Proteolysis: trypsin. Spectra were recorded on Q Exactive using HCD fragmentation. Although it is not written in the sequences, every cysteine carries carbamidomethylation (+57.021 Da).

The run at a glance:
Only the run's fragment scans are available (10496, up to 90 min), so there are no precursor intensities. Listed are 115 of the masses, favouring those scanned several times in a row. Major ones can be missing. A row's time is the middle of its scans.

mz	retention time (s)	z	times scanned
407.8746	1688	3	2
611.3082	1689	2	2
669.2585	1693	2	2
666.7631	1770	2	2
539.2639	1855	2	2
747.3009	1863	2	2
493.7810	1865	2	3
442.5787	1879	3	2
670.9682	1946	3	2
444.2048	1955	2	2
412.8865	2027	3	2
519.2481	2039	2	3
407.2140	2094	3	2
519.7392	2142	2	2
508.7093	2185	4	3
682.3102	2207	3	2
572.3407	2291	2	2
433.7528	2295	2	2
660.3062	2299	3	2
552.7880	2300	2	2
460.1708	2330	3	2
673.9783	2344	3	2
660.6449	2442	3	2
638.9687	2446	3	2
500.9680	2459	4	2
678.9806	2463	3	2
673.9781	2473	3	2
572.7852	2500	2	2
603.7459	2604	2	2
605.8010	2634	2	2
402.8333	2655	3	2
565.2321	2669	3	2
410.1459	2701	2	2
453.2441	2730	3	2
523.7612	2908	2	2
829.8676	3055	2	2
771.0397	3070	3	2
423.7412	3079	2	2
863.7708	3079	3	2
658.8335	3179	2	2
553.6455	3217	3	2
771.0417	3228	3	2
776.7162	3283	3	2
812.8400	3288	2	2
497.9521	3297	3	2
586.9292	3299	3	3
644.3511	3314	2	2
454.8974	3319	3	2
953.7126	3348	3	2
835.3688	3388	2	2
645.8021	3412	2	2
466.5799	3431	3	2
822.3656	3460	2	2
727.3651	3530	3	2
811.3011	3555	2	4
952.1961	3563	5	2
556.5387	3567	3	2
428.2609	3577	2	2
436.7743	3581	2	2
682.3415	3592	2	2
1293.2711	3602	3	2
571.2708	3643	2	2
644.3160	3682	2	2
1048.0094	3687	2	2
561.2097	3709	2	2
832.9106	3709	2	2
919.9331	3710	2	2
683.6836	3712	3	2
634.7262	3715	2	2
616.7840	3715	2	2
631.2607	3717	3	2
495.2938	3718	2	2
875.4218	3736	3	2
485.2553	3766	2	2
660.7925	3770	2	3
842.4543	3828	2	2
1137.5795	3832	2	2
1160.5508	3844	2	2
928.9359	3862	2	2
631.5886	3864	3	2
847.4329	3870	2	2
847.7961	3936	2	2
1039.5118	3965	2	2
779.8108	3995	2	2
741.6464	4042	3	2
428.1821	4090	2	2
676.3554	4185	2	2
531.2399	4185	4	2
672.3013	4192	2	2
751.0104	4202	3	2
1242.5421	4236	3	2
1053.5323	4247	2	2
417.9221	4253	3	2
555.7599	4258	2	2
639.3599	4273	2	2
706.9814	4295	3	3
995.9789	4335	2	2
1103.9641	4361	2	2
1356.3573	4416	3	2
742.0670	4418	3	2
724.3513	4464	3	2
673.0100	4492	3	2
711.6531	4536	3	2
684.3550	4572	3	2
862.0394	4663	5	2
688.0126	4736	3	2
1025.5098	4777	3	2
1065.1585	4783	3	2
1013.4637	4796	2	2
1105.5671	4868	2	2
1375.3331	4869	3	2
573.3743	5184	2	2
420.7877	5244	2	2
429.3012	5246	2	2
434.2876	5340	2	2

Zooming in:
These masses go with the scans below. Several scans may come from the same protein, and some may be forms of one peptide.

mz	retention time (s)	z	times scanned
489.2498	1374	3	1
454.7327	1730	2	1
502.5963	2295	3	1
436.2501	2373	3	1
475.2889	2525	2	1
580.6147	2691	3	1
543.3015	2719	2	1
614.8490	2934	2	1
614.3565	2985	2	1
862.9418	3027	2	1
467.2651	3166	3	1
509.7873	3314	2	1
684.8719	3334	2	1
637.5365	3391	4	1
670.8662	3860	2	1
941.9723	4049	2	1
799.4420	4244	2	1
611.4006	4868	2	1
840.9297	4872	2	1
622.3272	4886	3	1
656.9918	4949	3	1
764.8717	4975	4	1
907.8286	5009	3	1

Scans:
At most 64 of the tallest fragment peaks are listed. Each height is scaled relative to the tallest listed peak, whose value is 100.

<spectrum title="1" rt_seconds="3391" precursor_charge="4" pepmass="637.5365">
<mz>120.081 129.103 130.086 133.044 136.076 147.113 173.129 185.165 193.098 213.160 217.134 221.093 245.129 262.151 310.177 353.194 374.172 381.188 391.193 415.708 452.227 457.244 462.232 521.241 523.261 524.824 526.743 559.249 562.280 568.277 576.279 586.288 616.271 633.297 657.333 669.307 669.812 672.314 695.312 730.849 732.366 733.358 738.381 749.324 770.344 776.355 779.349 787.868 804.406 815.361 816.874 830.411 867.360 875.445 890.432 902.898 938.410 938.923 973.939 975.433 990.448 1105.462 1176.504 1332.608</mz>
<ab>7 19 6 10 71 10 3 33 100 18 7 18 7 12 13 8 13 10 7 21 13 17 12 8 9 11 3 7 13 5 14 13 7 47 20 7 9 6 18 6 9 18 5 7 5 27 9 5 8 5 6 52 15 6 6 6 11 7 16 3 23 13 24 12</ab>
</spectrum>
Peptide call: GYSGVHAAGDGDKGVADCPFEFYK
Conf.: confident
Other candidates: none found
Assignments: 120.081 = imm. F | 129.103 = y1-H2O | 130.086 = y1-NH3 | 133.044 = imm. C(cam) | 136.076 = imm. Y | 147.113 = y1 | 193.098 = a2 | 217.134 = PF-CO internal | 221.093 = b2 | 245.129 = PF internal | 310.177 = y2 | 374.172 = PFE internal | 381.188 = SGVH internal | 415.708 = y6 2+ | 457.244 = y3 | 521.241 = PFEF internal | 568.277 = y4-H2O | 586.288 = y4 | 672.314 = b7 | 695.312 = y19 3+ | 730.849 = y12 2+ | 733.358 = y5 | 770.344 = b17-H2O 2+ | 776.355 = y22 3+ | 779.349 = b17 2+ | 816.874 = y14 2+ | 830.411 = y6 | 902.898 = y16 2+ | 938.410 = y17 2+ | 973.939 = y18 2+ | 990.448 = y7 | 1105.462 = y8 | 1176.504 = y9 | 1332.608 = y11

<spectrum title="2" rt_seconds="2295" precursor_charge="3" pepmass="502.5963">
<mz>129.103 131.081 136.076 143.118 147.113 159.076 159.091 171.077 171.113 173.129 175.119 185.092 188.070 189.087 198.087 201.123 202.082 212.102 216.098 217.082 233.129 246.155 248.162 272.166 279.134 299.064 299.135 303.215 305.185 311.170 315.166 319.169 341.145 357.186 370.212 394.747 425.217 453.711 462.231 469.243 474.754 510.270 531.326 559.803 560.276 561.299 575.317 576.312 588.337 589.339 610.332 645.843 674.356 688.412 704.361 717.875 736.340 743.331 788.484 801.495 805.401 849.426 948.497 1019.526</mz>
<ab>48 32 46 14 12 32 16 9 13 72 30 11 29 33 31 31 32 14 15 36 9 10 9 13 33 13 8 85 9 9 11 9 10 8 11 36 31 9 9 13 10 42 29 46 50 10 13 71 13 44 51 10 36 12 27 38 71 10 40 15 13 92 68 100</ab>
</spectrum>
Peptide call: ASGATVAVLCGTDKR
Conf.: confident
Other candidates: none found
Assignments: 131.081 = a2 | 143.118 = VA-CO internal | 159.076 = b2 | 171.113 = VA internal | 173.129 = TV-CO internal | 175.119 = y1 | 189.087 = TD-CO internal | 198.087 = b3-H2O | 201.123 = TV internal | 216.098 = b3 | 217.082 = TD internal | 303.215 = y2 | 425.217 = y7 2+ | 469.243 = b6-H2O | 474.754 = y8 2+ | 510.270 = y9 2+ | 559.803 = y10 2+ | 576.312 = y5 | 610.332 = y11 2+ | 645.843 = y12 2+ | 674.356 = y13 2+ | 717.875 = y14 2+ | 736.340 = y6 | 849.426 = y7 | 948.497 = y8 | 1019.526 = y9

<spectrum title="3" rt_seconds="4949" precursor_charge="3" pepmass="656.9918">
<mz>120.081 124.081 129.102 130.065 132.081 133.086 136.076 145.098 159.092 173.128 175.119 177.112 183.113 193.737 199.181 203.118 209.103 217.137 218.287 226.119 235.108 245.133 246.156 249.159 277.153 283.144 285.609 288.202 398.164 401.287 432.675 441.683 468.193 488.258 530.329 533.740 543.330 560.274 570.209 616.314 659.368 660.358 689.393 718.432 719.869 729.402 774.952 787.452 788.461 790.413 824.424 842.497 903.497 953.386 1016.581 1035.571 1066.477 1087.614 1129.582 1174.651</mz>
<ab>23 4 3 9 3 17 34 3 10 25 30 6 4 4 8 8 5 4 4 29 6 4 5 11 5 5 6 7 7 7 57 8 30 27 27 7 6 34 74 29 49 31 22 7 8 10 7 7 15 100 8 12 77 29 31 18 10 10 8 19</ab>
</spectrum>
Peptide call: HASNCPQSALLMEEILR
Conf.: confident
Other candidates: none found
Assignments: 175.119 = y1 | 209.103 = b2 | 217.137 = LM-CO internal | 226.119 = PQ internal | 245.133 = LM internal | 285.609 = b5 2+ | 288.202 = y2 | 398.164 = b7 2+ | 401.287 = y3 | 432.675 = b8-H2O 2+ | 441.683 = b8 2+ | 468.193 = b9-H2O 2+ | 530.329 = y4 | 533.740 = b10 2+ | 570.209 = b5 | 659.368 = y5 | 790.413 = y6 | 903.497 = y7 | 953.386 = b9 | 1016.581 = y8 | 1066.477 = b10 | 1087.614 = y9 | 1174.651 = y10

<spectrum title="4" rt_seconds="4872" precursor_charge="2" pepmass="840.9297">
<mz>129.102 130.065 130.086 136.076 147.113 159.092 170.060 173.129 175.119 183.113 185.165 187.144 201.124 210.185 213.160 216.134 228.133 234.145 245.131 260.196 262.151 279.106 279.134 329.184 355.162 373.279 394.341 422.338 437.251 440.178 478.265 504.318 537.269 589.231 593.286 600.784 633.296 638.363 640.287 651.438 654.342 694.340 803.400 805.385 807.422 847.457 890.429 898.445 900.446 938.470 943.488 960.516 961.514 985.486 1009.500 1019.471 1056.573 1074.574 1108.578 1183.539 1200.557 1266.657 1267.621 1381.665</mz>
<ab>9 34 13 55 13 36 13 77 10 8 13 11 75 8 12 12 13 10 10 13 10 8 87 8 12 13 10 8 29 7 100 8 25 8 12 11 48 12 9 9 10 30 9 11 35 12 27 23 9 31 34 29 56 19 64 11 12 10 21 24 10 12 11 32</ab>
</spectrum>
Peptide call: SLVDGTVAMLTDPFSK
Conf.: confident
Other candidates: none found
Assignments: 129.102 = y1-H2O | 130.086 = y1-NH3 | 147.113 = y1 | 173.129 = a2 | 183.113 = b2-H2O | 201.124 = b2 | 216.134 = y2-H2O | 234.145 = y2 | 329.184 = GTVA internal | 478.265 = y4 | 593.286 = y5 | 654.342 = b7-H2O | 694.340 = y6 | 807.422 = y7 | 938.470 = y8 | 1009.500 = y9 | 1108.578 = y10 | 1381.665 = y13

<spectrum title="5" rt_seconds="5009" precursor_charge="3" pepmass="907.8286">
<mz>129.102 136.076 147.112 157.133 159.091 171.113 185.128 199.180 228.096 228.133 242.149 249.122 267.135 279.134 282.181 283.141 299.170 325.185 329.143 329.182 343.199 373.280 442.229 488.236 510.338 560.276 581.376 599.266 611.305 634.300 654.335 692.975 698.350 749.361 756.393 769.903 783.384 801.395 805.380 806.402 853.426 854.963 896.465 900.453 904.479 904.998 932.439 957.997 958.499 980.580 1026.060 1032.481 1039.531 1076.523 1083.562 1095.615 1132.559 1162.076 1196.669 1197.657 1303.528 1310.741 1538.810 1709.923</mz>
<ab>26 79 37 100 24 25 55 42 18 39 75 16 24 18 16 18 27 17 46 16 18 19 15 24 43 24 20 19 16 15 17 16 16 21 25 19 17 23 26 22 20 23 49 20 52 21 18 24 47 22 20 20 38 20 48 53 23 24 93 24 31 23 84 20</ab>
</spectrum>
Peptide call: ALGTTDIEIVAVNDLTDNATLAHLLK
Conf.: confident
Other candidates: none found
Assignments: 129.102 = y1-H2O | 147.112 = y1 | 157.133 = a2 | 171.113 = LG internal | 185.128 = b2 | 242.149 = b3 | 325.185 = b4-H2O | 329.143 = VND internal | 343.199 = b4 | 373.280 = y3 | 442.229 = VNDL internal | 510.338 = y4 | 581.376 = y5 | 654.335 = b7-H2O | 769.903 = y14 2+ | 783.384 = b8-H2O | 801.395 = b8 | 854.963 = y16 2+ | 896.465 = b9-H2O | 980.580 = y9 | 1095.615 = y10 | 1196.669 = y11 | 1538.810 = y14

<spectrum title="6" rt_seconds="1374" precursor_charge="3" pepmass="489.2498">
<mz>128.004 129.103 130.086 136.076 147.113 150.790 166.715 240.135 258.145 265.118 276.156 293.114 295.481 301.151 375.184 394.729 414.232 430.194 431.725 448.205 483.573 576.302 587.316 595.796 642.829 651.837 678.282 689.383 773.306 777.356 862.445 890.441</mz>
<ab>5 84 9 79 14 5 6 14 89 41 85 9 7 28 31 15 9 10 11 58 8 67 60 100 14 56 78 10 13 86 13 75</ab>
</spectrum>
Peptide call: YEGRGDVIKGDEK
Conf.: confident
Other candidates: none found
Assignments: 129.103 = y1-H2O | 130.086 = y1-NH3 | 136.076 = imm. Y | 147.113 = y1 | 258.145 = y2-H2O | 265.118 = a2 | 276.156 = y2 | 293.114 = b2 | 301.151 = KGD internal | 394.729 = y7 2+ | 414.232 = IKGD internal | 430.194 = y4-H2O | 448.205 = y4 | 483.573 = p-NH3 3+ | 576.302 = y5 | 587.316 = y11 2+ | 595.796 = b11 2+ | 642.829 = y12-H2O 2+ | 651.837 = y12 2+ | 678.282 = b6 | 689.383 = y6 | 777.356 = b7 | 862.445 = a8 | 890.441 = b8

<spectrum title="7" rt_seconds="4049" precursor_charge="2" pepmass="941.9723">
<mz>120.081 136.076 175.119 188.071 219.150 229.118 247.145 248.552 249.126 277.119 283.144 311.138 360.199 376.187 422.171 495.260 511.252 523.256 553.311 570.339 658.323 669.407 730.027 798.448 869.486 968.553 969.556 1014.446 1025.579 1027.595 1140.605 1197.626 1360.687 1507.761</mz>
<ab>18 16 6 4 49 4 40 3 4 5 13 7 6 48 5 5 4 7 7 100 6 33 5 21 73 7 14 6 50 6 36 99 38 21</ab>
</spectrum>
Peptide call: FVEFYGN(+0.98)GVAEVPLANR
Conf.: confident
Other candidates: none found
Assignments: 120.081 = imm. F | 136.076 = imm. Y | 175.119 = y1 | 219.150 = a2 | 229.118 = VE internal | 247.145 = b2 | 249.126 = EF-CO internal | 277.119 = EF internal | 283.144 = FY-CO internal | 311.138 = FY internal | 360.199 = y3 | 376.187 = b3 | 495.260 = a4 | 523.256 = b4 | 553.311 = y5-NH3 | 570.339 = y5 | 669.407 = y6 | 798.448 = y7 | 869.486 = y8 | 968.553 = y9 | 1025.579 = y10 | 1140.605 = y11 | 1197.626 = y12 | 1360.687 = y13 | 1507.761 = y14

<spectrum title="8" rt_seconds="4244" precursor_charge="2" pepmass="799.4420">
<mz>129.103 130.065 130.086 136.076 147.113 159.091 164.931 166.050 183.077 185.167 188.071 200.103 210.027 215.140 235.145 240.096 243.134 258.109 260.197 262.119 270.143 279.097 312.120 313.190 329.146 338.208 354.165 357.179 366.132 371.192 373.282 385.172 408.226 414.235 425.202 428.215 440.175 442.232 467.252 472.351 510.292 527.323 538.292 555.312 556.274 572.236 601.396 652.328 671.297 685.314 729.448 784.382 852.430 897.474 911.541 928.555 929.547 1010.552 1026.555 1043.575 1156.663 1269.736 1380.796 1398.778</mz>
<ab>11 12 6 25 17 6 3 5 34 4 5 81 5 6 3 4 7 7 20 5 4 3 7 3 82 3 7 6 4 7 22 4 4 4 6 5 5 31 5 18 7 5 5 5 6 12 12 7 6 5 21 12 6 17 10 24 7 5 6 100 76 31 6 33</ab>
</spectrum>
Peptide call: AQELLDQAQEVLLK
Conf.: confident
Other candidates: none found
Assignments: 129.103 = y1-H2O | 130.086 = y1-NH3 | 147.113 = y1 | 183.077 = b2-NH3 | 200.103 = b2 | 215.140 = EL-CO internal | 240.096 = QE-H2O internal | 243.134 = EL internal | 258.109 = QE internal | 260.197 = y2 | 312.120 = b3-NH3 | 329.146 = b3 | 357.179 = LDQ internal | 371.192 = QEL internal | 373.282 = y3 | 414.235 = a4 | 425.202 = b4-NH3 | 428.215 = LDQA internal | 442.232 = b4 | 472.351 = y4 | 527.323 = a5 | 538.292 = b5-NH3 | 555.312 = b5 | 601.396 = y5 | 652.328 = b6-H2O | 729.448 = y6 | 928.555 = y8 | 1026.555 = y9-NH3 | 1043.575 = y9 | 1156.663 = y10 | 1269.736 = y11 | 1380.796 = y12-H2O | 1398.778 = y12

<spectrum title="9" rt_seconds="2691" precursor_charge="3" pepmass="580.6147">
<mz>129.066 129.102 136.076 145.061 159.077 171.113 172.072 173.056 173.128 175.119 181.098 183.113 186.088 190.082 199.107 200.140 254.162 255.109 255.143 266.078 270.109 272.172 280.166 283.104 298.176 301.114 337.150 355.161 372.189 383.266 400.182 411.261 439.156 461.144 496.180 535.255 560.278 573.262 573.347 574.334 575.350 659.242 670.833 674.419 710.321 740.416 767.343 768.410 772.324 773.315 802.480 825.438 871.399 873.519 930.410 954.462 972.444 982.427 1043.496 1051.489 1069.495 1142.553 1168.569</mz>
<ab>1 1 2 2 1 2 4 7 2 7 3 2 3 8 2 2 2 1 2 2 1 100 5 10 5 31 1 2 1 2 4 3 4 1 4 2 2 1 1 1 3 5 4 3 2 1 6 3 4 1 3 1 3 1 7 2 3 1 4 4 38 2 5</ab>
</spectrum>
Peptide call: DGQVPTVLYGHGEDPR
Conf.: confident
Other candidates: none found
Assignments: 136.076 = imm. Y | 145.061 = a2 | 171.113 = PT-CO internal | 173.056 = b2 | 175.119 = y1 | 181.098 = PT-H2O internal | 186.088 = GQ internal | 199.107 = PT internal | 254.162 = y2-H2O | 255.143 = y2-NH3 | 272.172 = y2 | 280.166 = VPT-H2O internal | 283.104 = b3-H2O | 298.176 = VPT internal | 301.114 = b3 | 372.189 = a4 | 400.182 = b4 | 411.261 = PTVL internal | 439.156 = HGED internal | 573.262 = y5 | 670.833 = y12 2+ | 710.321 = y6 | 767.343 = y7 | 930.410 = y8 | 1043.496 = y9 | 1142.553 = y10

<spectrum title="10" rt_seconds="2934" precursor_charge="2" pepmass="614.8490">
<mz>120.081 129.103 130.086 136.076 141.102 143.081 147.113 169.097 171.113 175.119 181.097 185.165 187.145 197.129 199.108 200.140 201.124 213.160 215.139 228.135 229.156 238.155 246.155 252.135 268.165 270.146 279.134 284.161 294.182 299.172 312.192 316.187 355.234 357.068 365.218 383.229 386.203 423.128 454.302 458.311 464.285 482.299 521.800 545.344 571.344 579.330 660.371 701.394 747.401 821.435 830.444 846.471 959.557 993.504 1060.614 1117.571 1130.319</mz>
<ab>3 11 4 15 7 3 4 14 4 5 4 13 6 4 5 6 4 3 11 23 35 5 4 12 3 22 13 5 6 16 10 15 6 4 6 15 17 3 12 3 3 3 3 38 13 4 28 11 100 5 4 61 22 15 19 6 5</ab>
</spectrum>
Peptide call: APTLVSN(+0.98)SLVAR
Conf.: confident
Other candidates: none found
Assignments: 141.102 = a2 | 169.097 = b2 | 171.113 = VA internal | 175.119 = y1 | 181.097 = PT-H2O internal | 185.165 = LV-CO internal | 187.145 = TL-CO internal | 197.129 = TL-H2O internal | 199.108 = PT internal | 201.124 = SL internal | 213.160 = LV internal | 215.139 = TL internal | 246.155 = y2 | 252.135 = b3-H2O | 270.146 = b3 | 294.182 = PTL-H2O internal | 312.192 = PTL internal | 355.234 = a4 | 365.218 = b4-H2O | 383.229 = b4 | 454.302 = a5 | 458.311 = y4 | 464.285 = b5-H2O | 482.299 = b5 | 521.800 = y10-H2O 2+ | 545.344 = y5 | 579.330 = y11 2+ | 660.371 = y6 | 747.401 = y7 | 846.471 = y8 | 959.557 = y9 | 1060.614 = y10

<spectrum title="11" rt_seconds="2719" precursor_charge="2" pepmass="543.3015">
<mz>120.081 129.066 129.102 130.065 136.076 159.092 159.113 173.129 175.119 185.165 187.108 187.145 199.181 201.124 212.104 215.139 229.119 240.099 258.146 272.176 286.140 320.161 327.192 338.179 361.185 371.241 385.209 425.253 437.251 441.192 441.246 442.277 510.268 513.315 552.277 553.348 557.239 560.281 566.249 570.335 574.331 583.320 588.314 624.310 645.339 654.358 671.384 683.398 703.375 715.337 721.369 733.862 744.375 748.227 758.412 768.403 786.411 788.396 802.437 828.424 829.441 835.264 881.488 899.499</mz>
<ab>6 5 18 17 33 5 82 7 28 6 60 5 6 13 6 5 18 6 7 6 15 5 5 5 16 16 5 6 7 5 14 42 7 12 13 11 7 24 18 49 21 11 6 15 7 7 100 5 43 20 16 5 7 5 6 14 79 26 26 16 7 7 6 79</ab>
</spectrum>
Peptide call: SVLDTGAPGLR
Conf.: confident
Other candidates: none found
Assignments: 129.066 = GA internal | 159.113 = a2 | 175.119 = y1 | 187.108 = b2 | 201.124 = LD-CO internal | 229.119 = LD internal | 327.192 = y7-H2O 2+ | 425.253 = y4-NH3 | 441.246 = y9-H2O 2+ | 442.277 = y4 | 513.315 = y5 | 570.335 = y6 | 654.358 = y7-NH3 | 671.384 = y7 | 768.403 = y8-H2O | 786.411 = y8 | 881.488 = y9-H2O | 899.499 = y9

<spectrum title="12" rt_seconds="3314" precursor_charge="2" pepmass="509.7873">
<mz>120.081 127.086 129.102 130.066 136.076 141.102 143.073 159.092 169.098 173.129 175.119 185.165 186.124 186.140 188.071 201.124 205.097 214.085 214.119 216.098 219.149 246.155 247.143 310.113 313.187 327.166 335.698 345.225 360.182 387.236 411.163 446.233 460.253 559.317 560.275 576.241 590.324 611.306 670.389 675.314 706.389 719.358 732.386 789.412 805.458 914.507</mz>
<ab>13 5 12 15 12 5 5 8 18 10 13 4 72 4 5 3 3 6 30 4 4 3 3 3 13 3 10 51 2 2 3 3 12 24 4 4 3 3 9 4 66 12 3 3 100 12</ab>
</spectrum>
Peptide call: NVVFVDGIR
Conf.: confident
Other candidates: none found
Assignments: 120.081 = imm. F | 175.119 = y1 | 186.124 = a2 | 214.119 = b2 | 219.149 = VF-CO internal | 247.143 = VF internal | 313.187 = b3 | 345.225 = y3 | 460.253 = b4 | 706.389 = y6 | 805.458 = y7

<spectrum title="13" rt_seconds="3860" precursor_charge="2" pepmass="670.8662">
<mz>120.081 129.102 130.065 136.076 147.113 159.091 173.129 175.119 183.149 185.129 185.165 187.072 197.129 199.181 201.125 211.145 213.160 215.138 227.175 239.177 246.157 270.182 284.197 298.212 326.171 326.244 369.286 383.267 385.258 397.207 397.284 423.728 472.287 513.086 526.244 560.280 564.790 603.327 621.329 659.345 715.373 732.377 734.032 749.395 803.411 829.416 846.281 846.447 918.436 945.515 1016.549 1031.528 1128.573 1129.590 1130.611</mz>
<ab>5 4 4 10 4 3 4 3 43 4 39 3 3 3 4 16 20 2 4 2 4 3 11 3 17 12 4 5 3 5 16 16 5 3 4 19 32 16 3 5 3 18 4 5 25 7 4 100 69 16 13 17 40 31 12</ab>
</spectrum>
Peptide call: VLPIDAEMSPLR
Conf.: confident
Other candidates: none found
Assignments: 175.119 = y1 | 185.165 = a2 | 213.160 = b2 | 326.171 = PID internal | 385.258 = y3 | 397.207 = PIDA internal | 472.287 = y4 | 564.790 = y10 2+ | 603.327 = y5 | 621.329 = y11 2+ | 732.377 = y6 | 803.411 = y7 | 918.436 = y8 | 1031.528 = y9 | 1128.573 = y10

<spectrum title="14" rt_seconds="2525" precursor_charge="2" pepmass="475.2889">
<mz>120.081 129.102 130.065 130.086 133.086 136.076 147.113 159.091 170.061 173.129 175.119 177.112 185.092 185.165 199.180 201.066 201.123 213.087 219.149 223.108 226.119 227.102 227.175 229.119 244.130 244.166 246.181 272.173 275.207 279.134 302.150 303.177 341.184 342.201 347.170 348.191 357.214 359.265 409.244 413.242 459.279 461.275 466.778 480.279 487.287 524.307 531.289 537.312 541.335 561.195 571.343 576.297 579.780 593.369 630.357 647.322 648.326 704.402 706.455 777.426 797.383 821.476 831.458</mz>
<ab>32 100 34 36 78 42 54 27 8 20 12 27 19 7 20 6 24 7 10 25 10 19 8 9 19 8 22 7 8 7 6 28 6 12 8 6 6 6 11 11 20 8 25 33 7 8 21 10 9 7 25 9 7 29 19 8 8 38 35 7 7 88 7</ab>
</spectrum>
Peptide call: KDIIAYVK
Conf.: confident
Other candidates: none found
Assignments: 129.102 = y1-H2O | 130.086 = y1-NH3 | 136.076 = imm. Y | 147.113 = y1 | 226.119 = b2-H2O | 227.102 = b2-NH3 | 244.130 = b2 | 246.181 = y2 | 342.201 = DII internal | 348.191 = IAY internal | 357.214 = b3 | 409.244 = y3 | 413.242 = DIIA internal | 461.275 = IIAY internal | 466.778 = p-NH3 2+ | 480.279 = y4 | 524.307 = b5-NH3 | 541.335 = b5 | 593.369 = y5 | 704.402 = b6 | 706.455 = y6 | 821.476 = y7

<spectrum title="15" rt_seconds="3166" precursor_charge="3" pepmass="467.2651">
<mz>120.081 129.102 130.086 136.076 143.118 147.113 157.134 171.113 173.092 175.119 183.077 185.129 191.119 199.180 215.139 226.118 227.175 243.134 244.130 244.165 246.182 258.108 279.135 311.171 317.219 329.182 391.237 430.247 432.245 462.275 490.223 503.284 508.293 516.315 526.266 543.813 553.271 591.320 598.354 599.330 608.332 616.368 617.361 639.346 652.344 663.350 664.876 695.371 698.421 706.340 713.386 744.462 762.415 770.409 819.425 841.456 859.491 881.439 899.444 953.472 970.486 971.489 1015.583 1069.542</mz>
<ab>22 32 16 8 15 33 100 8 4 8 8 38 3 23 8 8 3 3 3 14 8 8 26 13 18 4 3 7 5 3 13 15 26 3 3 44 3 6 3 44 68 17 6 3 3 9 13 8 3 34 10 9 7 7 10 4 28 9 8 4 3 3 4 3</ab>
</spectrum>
Peptide call: ALEAGVDKLADAVK
Conf.: confident
Other candidates: none found
Assignments: 129.102 = y1-H2O | 130.086 = y1-NH3 | 143.118 = AV-CO internal | 147.113 = y1 | 157.134 = a2 | 171.113 = AV internal | 185.129 = b2 | 215.139 = LE-CO internal | 243.134 = LE internal | 244.130 = DK internal | 246.182 = y2 | 258.108 = EAG internal | 317.219 = y3 | 430.247 = y8 2+ | 432.245 = y4 | 503.284 = y5 | 508.293 = y10 2+ | 543.813 = y11 2+ | 598.354 = y6-H2O | 608.332 = y12 2+ | 616.368 = y6 | 664.876 = y13 2+ | 744.462 = y7 | 859.491 = y8 | 1015.583 = y10

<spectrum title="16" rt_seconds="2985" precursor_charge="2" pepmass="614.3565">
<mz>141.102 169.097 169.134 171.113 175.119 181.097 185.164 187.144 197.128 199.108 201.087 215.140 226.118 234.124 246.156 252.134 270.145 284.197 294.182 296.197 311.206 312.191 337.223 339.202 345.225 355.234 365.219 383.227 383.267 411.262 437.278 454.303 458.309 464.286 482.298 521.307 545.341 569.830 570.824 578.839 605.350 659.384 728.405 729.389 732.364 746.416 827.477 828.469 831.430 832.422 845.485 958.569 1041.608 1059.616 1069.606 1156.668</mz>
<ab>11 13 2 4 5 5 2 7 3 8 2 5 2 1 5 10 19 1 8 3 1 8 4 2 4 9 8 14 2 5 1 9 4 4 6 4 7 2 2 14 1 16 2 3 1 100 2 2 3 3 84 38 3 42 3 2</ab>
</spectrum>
Against scan 10, this peptide measures about 0.99 Da lighter. Recurring here: that scan's b2, b3, b4, b5, y1, y2, y4 and y5. Shifted by that mass: scan 10's y6 to 659.384, y7 to 746.416, y8 to 845.485, y9 to 958.569, y10 to 1059.616.
Peptide call: APTLVSNSLVAR
Conf.: confident
Other candidates: none found
Assignments: 141.102 = a2 | 169.097 = b2 | 171.113 = VA internal | 175.119 = y1 | 181.097 = PT-H2O internal | 187.144 = TL-CO internal | 197.128 = TL-H2O internal | 199.108 = PT internal | 215.140 = TL internal | 246.156 = y2 | 252.134 = b3-H2O | 270.145 = b3 | 284.197 = LVA internal | 294.182 = PTL-H2O internal | 312.191 = PTL internal | 345.225 = y3 | 355.234 = a4 | 365.219 = b4-H2O | 383.227 = b4 | 411.262 = PTLV internal | 454.303 = a5 | 458.309 = y4 | 464.286 = b5-H2O | 482.298 = b5 | 521.307 = y10-H2O 2+ | 545.341 = y5 | 569.830 = y11-H2O 2+ | 578.839 = y11 2+ | 605.350 = p-H2O 2+ | 659.384 = y6 | 728.405 = y7-H2O | 729.389 = y7-NH3 | 746.416 = y7 | 827.477 = y8-H2O | 845.485 = y8 | 958.569 = y9 | 1041.608 = y10-H2O | 1059.616 = y10 | 1156.668 = y11

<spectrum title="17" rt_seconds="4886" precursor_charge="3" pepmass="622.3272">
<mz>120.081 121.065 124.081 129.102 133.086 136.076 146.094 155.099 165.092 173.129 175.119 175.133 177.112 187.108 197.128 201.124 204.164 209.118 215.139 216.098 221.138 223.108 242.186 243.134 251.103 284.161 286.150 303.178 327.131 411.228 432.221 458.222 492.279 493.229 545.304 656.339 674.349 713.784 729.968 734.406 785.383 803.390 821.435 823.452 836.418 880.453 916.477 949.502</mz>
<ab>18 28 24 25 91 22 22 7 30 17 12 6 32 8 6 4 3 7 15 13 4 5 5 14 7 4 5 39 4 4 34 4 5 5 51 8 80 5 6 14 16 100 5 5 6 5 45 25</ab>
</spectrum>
Peptide call: LKSYLESQLEELEQR
Conf.: confident
Other candidates: none found
Assignments: 136.076 = imm. Y | 175.119 = y1 | 215.139 = LE-CO internal | 216.098 = SQ internal | 223.108 = SY-CO internal | 242.186 = b2 | 243.134 = LE internal | 251.103 = SY internal | 286.150 = y2-NH3 | 303.178 = y2 | 411.228 = b7 2+ | 432.221 = y3 | 458.222 = LESQ internal | 492.279 = b4 | 493.229 = SYLE internal | 545.304 = y4 | 656.339 = y5-H2O | 674.349 = y5 | 734.406 = b6 | 785.383 = y6-H2O | 803.390 = y6 | 821.435 = b7 | 916.477 = y7 | 949.502 = b8

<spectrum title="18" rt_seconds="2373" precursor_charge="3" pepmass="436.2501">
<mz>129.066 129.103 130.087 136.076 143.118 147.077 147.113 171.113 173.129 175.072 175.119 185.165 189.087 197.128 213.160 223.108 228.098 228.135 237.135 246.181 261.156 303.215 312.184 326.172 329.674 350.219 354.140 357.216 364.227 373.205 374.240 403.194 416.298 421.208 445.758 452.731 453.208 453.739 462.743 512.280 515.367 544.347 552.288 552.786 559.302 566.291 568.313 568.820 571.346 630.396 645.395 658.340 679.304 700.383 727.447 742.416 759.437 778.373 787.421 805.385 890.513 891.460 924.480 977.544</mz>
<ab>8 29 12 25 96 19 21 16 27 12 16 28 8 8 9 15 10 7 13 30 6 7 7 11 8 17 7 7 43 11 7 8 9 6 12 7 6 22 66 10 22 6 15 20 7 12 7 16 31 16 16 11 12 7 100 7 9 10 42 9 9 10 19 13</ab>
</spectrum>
Peptide call: GIIVHSEPVEVK
Conf.: confident
Other candidates: none found
Assignments: 129.103 = y1-H2O | 130.087 = y1-NH3 | 143.118 = a2 | 147.113 = y1 | 171.113 = b2 | 246.181 = y2 | 326.172 = EPV internal | 350.219 = IVH internal | 354.140 = HSE internal | 357.216 = y3-H2O | 453.208 = VHSE internal | 453.739 = y8-H2O 2+ | 462.743 = y8 2+ | 512.280 = y9 2+ | 568.820 = y10 2+ | 571.346 = y5 | 700.383 = y6 | 787.421 = y7 | 924.480 = y8

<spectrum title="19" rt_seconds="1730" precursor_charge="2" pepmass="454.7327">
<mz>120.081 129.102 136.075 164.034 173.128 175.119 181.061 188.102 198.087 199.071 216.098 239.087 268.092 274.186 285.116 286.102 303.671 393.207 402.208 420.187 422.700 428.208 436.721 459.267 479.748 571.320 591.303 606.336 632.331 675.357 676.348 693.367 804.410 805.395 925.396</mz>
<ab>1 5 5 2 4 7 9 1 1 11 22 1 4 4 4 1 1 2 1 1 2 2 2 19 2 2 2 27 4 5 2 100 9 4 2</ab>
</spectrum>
Peptide call: SQSFGQVR
Conf.: confident
Other candidates: none found
Assignments: 120.081 = imm. F | 175.119 = y1 | 188.102 = a2 | 198.087 = b2-H2O | 199.071 = b2-NH3 | 216.098 = b2 | 274.186 = y2 | 285.116 = b3-H2O | 286.102 = b3-NH3 | 303.671 = y5 2+ | 402.208 = y7-H2O 2+ | 420.187 = QSFG internal | 459.267 = y4 | 606.336 = y5 | 675.357 = y6-H2O | 693.367 = y6

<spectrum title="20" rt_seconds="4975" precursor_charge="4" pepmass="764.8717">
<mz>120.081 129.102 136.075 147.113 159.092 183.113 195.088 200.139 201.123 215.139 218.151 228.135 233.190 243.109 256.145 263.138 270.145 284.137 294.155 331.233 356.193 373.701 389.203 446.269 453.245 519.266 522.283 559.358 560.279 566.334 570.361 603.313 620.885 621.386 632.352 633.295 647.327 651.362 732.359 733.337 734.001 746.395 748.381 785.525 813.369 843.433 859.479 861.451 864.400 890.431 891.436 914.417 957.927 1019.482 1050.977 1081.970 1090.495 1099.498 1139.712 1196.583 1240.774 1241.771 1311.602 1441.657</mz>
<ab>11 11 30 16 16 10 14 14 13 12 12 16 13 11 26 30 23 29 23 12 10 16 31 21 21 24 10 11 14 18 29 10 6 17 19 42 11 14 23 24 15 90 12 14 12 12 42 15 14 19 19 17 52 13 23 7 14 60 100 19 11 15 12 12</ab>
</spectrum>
Peptide call: GHVPGAINIPWSTTANEDGTFKSDDDLAK
Conf.: confident
Other candidates: none found
Assignments: 120.081 = imm. F | 129.102 = y1-H2O | 147.113 = y1 | 159.092 = imm. W | 195.088 = b2 | 200.139 = y2-H2O | 201.123 = y2-NH3 | 218.151 = y2 | 228.135 = IN internal | 256.145 = PW-CO internal | 284.137 = PW internal | 294.155 = b3 | 331.233 = y3 | 356.193 = GAIN internal | 373.701 = b8 2+ | 453.245 = PGAIN internal | 519.266 = b6 | 566.334 = PGAINI internal | 632.352 = b7 | 733.337 = y20 3+ | 746.395 = b8 | 813.369 = y15 2+ | 859.479 = b9 | 891.436 = y8 | 914.417 = y17 2+ | 957.927 = y18 2+ | 1050.977 = y19 2+ | 1090.495 = y20-H2O 2+ | 1099.498 = y20 2+ | 1196.583 = y11 | 1311.602 = y12

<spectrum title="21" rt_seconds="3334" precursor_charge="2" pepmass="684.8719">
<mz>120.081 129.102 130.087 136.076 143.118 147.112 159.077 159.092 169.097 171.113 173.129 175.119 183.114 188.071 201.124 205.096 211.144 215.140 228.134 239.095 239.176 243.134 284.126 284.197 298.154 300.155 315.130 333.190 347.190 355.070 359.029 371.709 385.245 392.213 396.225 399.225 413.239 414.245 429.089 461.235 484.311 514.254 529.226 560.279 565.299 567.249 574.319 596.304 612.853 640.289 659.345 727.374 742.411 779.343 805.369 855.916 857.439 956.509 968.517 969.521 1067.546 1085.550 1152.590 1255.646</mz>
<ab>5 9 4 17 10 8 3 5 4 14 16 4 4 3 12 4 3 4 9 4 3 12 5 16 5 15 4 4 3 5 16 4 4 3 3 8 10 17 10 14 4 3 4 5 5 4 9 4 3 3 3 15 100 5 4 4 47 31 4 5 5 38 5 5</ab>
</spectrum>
Peptide call: LGIEVDPALNEAK
Conf.: confident
Other candidates: none found
Assignments: 129.102 = y1-H2O | 130.087 = y1-NH3 | 143.118 = a2 | 147.112 = y1 | 169.097 = PA internal | 171.113 = b2 | 201.124 = y2-NH3 | 215.140 = IE-CO internal | 228.134 = LN internal | 243.134 = IE internal | 284.126 = DPA internal | 284.197 = b3 | 300.155 = GIE internal | 315.130 = NEA internal | 347.190 = y3 | 371.709 = y7 2+ | 385.245 = a4 | 396.225 = PALN internal | 399.225 = GIEV internal | 413.239 = b4 | 461.235 = y4 | 574.319 = y5 | 596.304 = PALNEA internal | 742.411 = y7 | 857.439 = y8 | 956.509 = y9 | 1067.546 = y10-H2O | 1085.550 = y10 | 1255.646 = y12

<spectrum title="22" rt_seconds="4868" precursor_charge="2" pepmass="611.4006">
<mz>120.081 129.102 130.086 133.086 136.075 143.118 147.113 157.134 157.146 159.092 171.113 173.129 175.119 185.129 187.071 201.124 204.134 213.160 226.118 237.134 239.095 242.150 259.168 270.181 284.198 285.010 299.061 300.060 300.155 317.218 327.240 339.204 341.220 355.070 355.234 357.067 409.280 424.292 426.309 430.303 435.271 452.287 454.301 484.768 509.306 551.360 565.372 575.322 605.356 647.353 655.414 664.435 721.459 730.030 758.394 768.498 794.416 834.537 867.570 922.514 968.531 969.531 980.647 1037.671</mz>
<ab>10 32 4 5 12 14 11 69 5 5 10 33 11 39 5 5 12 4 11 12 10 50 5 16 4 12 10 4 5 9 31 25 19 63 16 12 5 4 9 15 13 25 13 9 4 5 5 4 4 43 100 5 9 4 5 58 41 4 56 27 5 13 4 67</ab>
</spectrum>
Peptide call: AIGLVLPQLLGK
Conf.: confident
Other candidates: none found
Assignments: 129.102 = y1-H2O | 130.086 = y1-NH3 | 143.118 = IG-CO internal | 147.113 = y1 | 157.134 = a2 | 171.113 = IG internal | 185.129 = b2 | 204.134 = y2 | 213.160 = LV internal | 226.118 = PQ internal | 242.150 = b3 | 270.181 = GLV internal | 284.198 = IGL internal | 317.218 = y3 | 327.240 = a4 | 339.204 = LPQ internal | 355.234 = b4 | 426.309 = a5 | 430.303 = y4 | 452.287 = LPQL internal | 454.301 = b5 | 509.306 = PQLLG internal | 655.414 = y6 | 664.435 = b7 | 768.498 = y7 | 867.570 = y8 | 980.647 = y9 | 1037.671 = y10
Further peaks fit a co-eluting peptide: DAIKFPDFIR (2+, m/z 611.33): 175.119 = y1 | 187.071 = b2 | 300.155 = b3 | 435.271 = y3 | 575.322 = b5 | 647.353 = y5 | 794.416 = y6 | 922.514 = y7

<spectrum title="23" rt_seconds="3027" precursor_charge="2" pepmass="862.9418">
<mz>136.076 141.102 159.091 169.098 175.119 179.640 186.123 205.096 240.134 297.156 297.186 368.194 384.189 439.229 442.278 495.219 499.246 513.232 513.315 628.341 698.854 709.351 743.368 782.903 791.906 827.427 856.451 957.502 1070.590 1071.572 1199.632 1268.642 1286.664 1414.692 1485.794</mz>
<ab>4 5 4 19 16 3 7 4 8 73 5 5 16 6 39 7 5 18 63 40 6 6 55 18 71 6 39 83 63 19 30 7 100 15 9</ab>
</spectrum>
Peptide call: AAPAQSELTLDDAPVAR
Conf.: confident
Other candidates: none found
Assignments: 141.102 = AP-CO internal | 169.098 = AP internal | 175.119 = y1 | 240.134 = b3 | 297.156 = PAQ internal | 368.194 = APAQ internal | 384.189 = PAQS internal | 439.229 = b5 | 442.278 = y4 | 513.232 = PAQSE internal | 513.315 = y5 | 628.341 = y6 | 698.854 = y13-H2O 2+ | 743.368 = y7 | 782.903 = y15-H2O 2+ | 791.906 = y15 2+ | 827.427 = y16 2+ | 856.451 = y8 | 957.502 = y9 | 1070.590 = y10 | 1199.632 = y11 | 1268.642 = y12-H2O | 1286.664 = y12

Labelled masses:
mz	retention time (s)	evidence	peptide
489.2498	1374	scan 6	YEGRGDVIKGDEK
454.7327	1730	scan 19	SQSFGQVR
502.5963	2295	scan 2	ASGATVAVLCGTDKR
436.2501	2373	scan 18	GIIVHSEPVEVK
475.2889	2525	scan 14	KDIIAYVK
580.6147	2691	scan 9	DGQVPTVLYGHGEDPR
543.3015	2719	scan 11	SVLDTGAPGLR
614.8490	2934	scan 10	APTLVSN(+0.98)SLVAR
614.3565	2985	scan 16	APTLVSNSLVAR
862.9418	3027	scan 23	AAPAQSELTLDDAPVAR
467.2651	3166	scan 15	ALEAGVDKLADAVK
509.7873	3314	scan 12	NVVFVDGIR
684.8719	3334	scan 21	LGIEVDPALNEAK
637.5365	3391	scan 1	GYSGVHAAGDGDKGVADCPFEFYK
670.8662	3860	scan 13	VLPIDAEMSPLR
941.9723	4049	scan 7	FVEFYGN(+0.98)GVAEVPLANR
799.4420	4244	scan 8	AQELLDQAQEVLLK
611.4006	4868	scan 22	AIGLVLPQLLGK
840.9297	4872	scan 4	SLVDGTVAMLTDPFSK
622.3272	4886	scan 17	LKSYLESQLEELEQR
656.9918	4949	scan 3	HASNCPQSALLMEEILR
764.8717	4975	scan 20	GHVPGAINIPWSTTANEDGTFKSDDDLAK
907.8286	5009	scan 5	ALGTTDIEIVAVNDLTDNATLAHLLK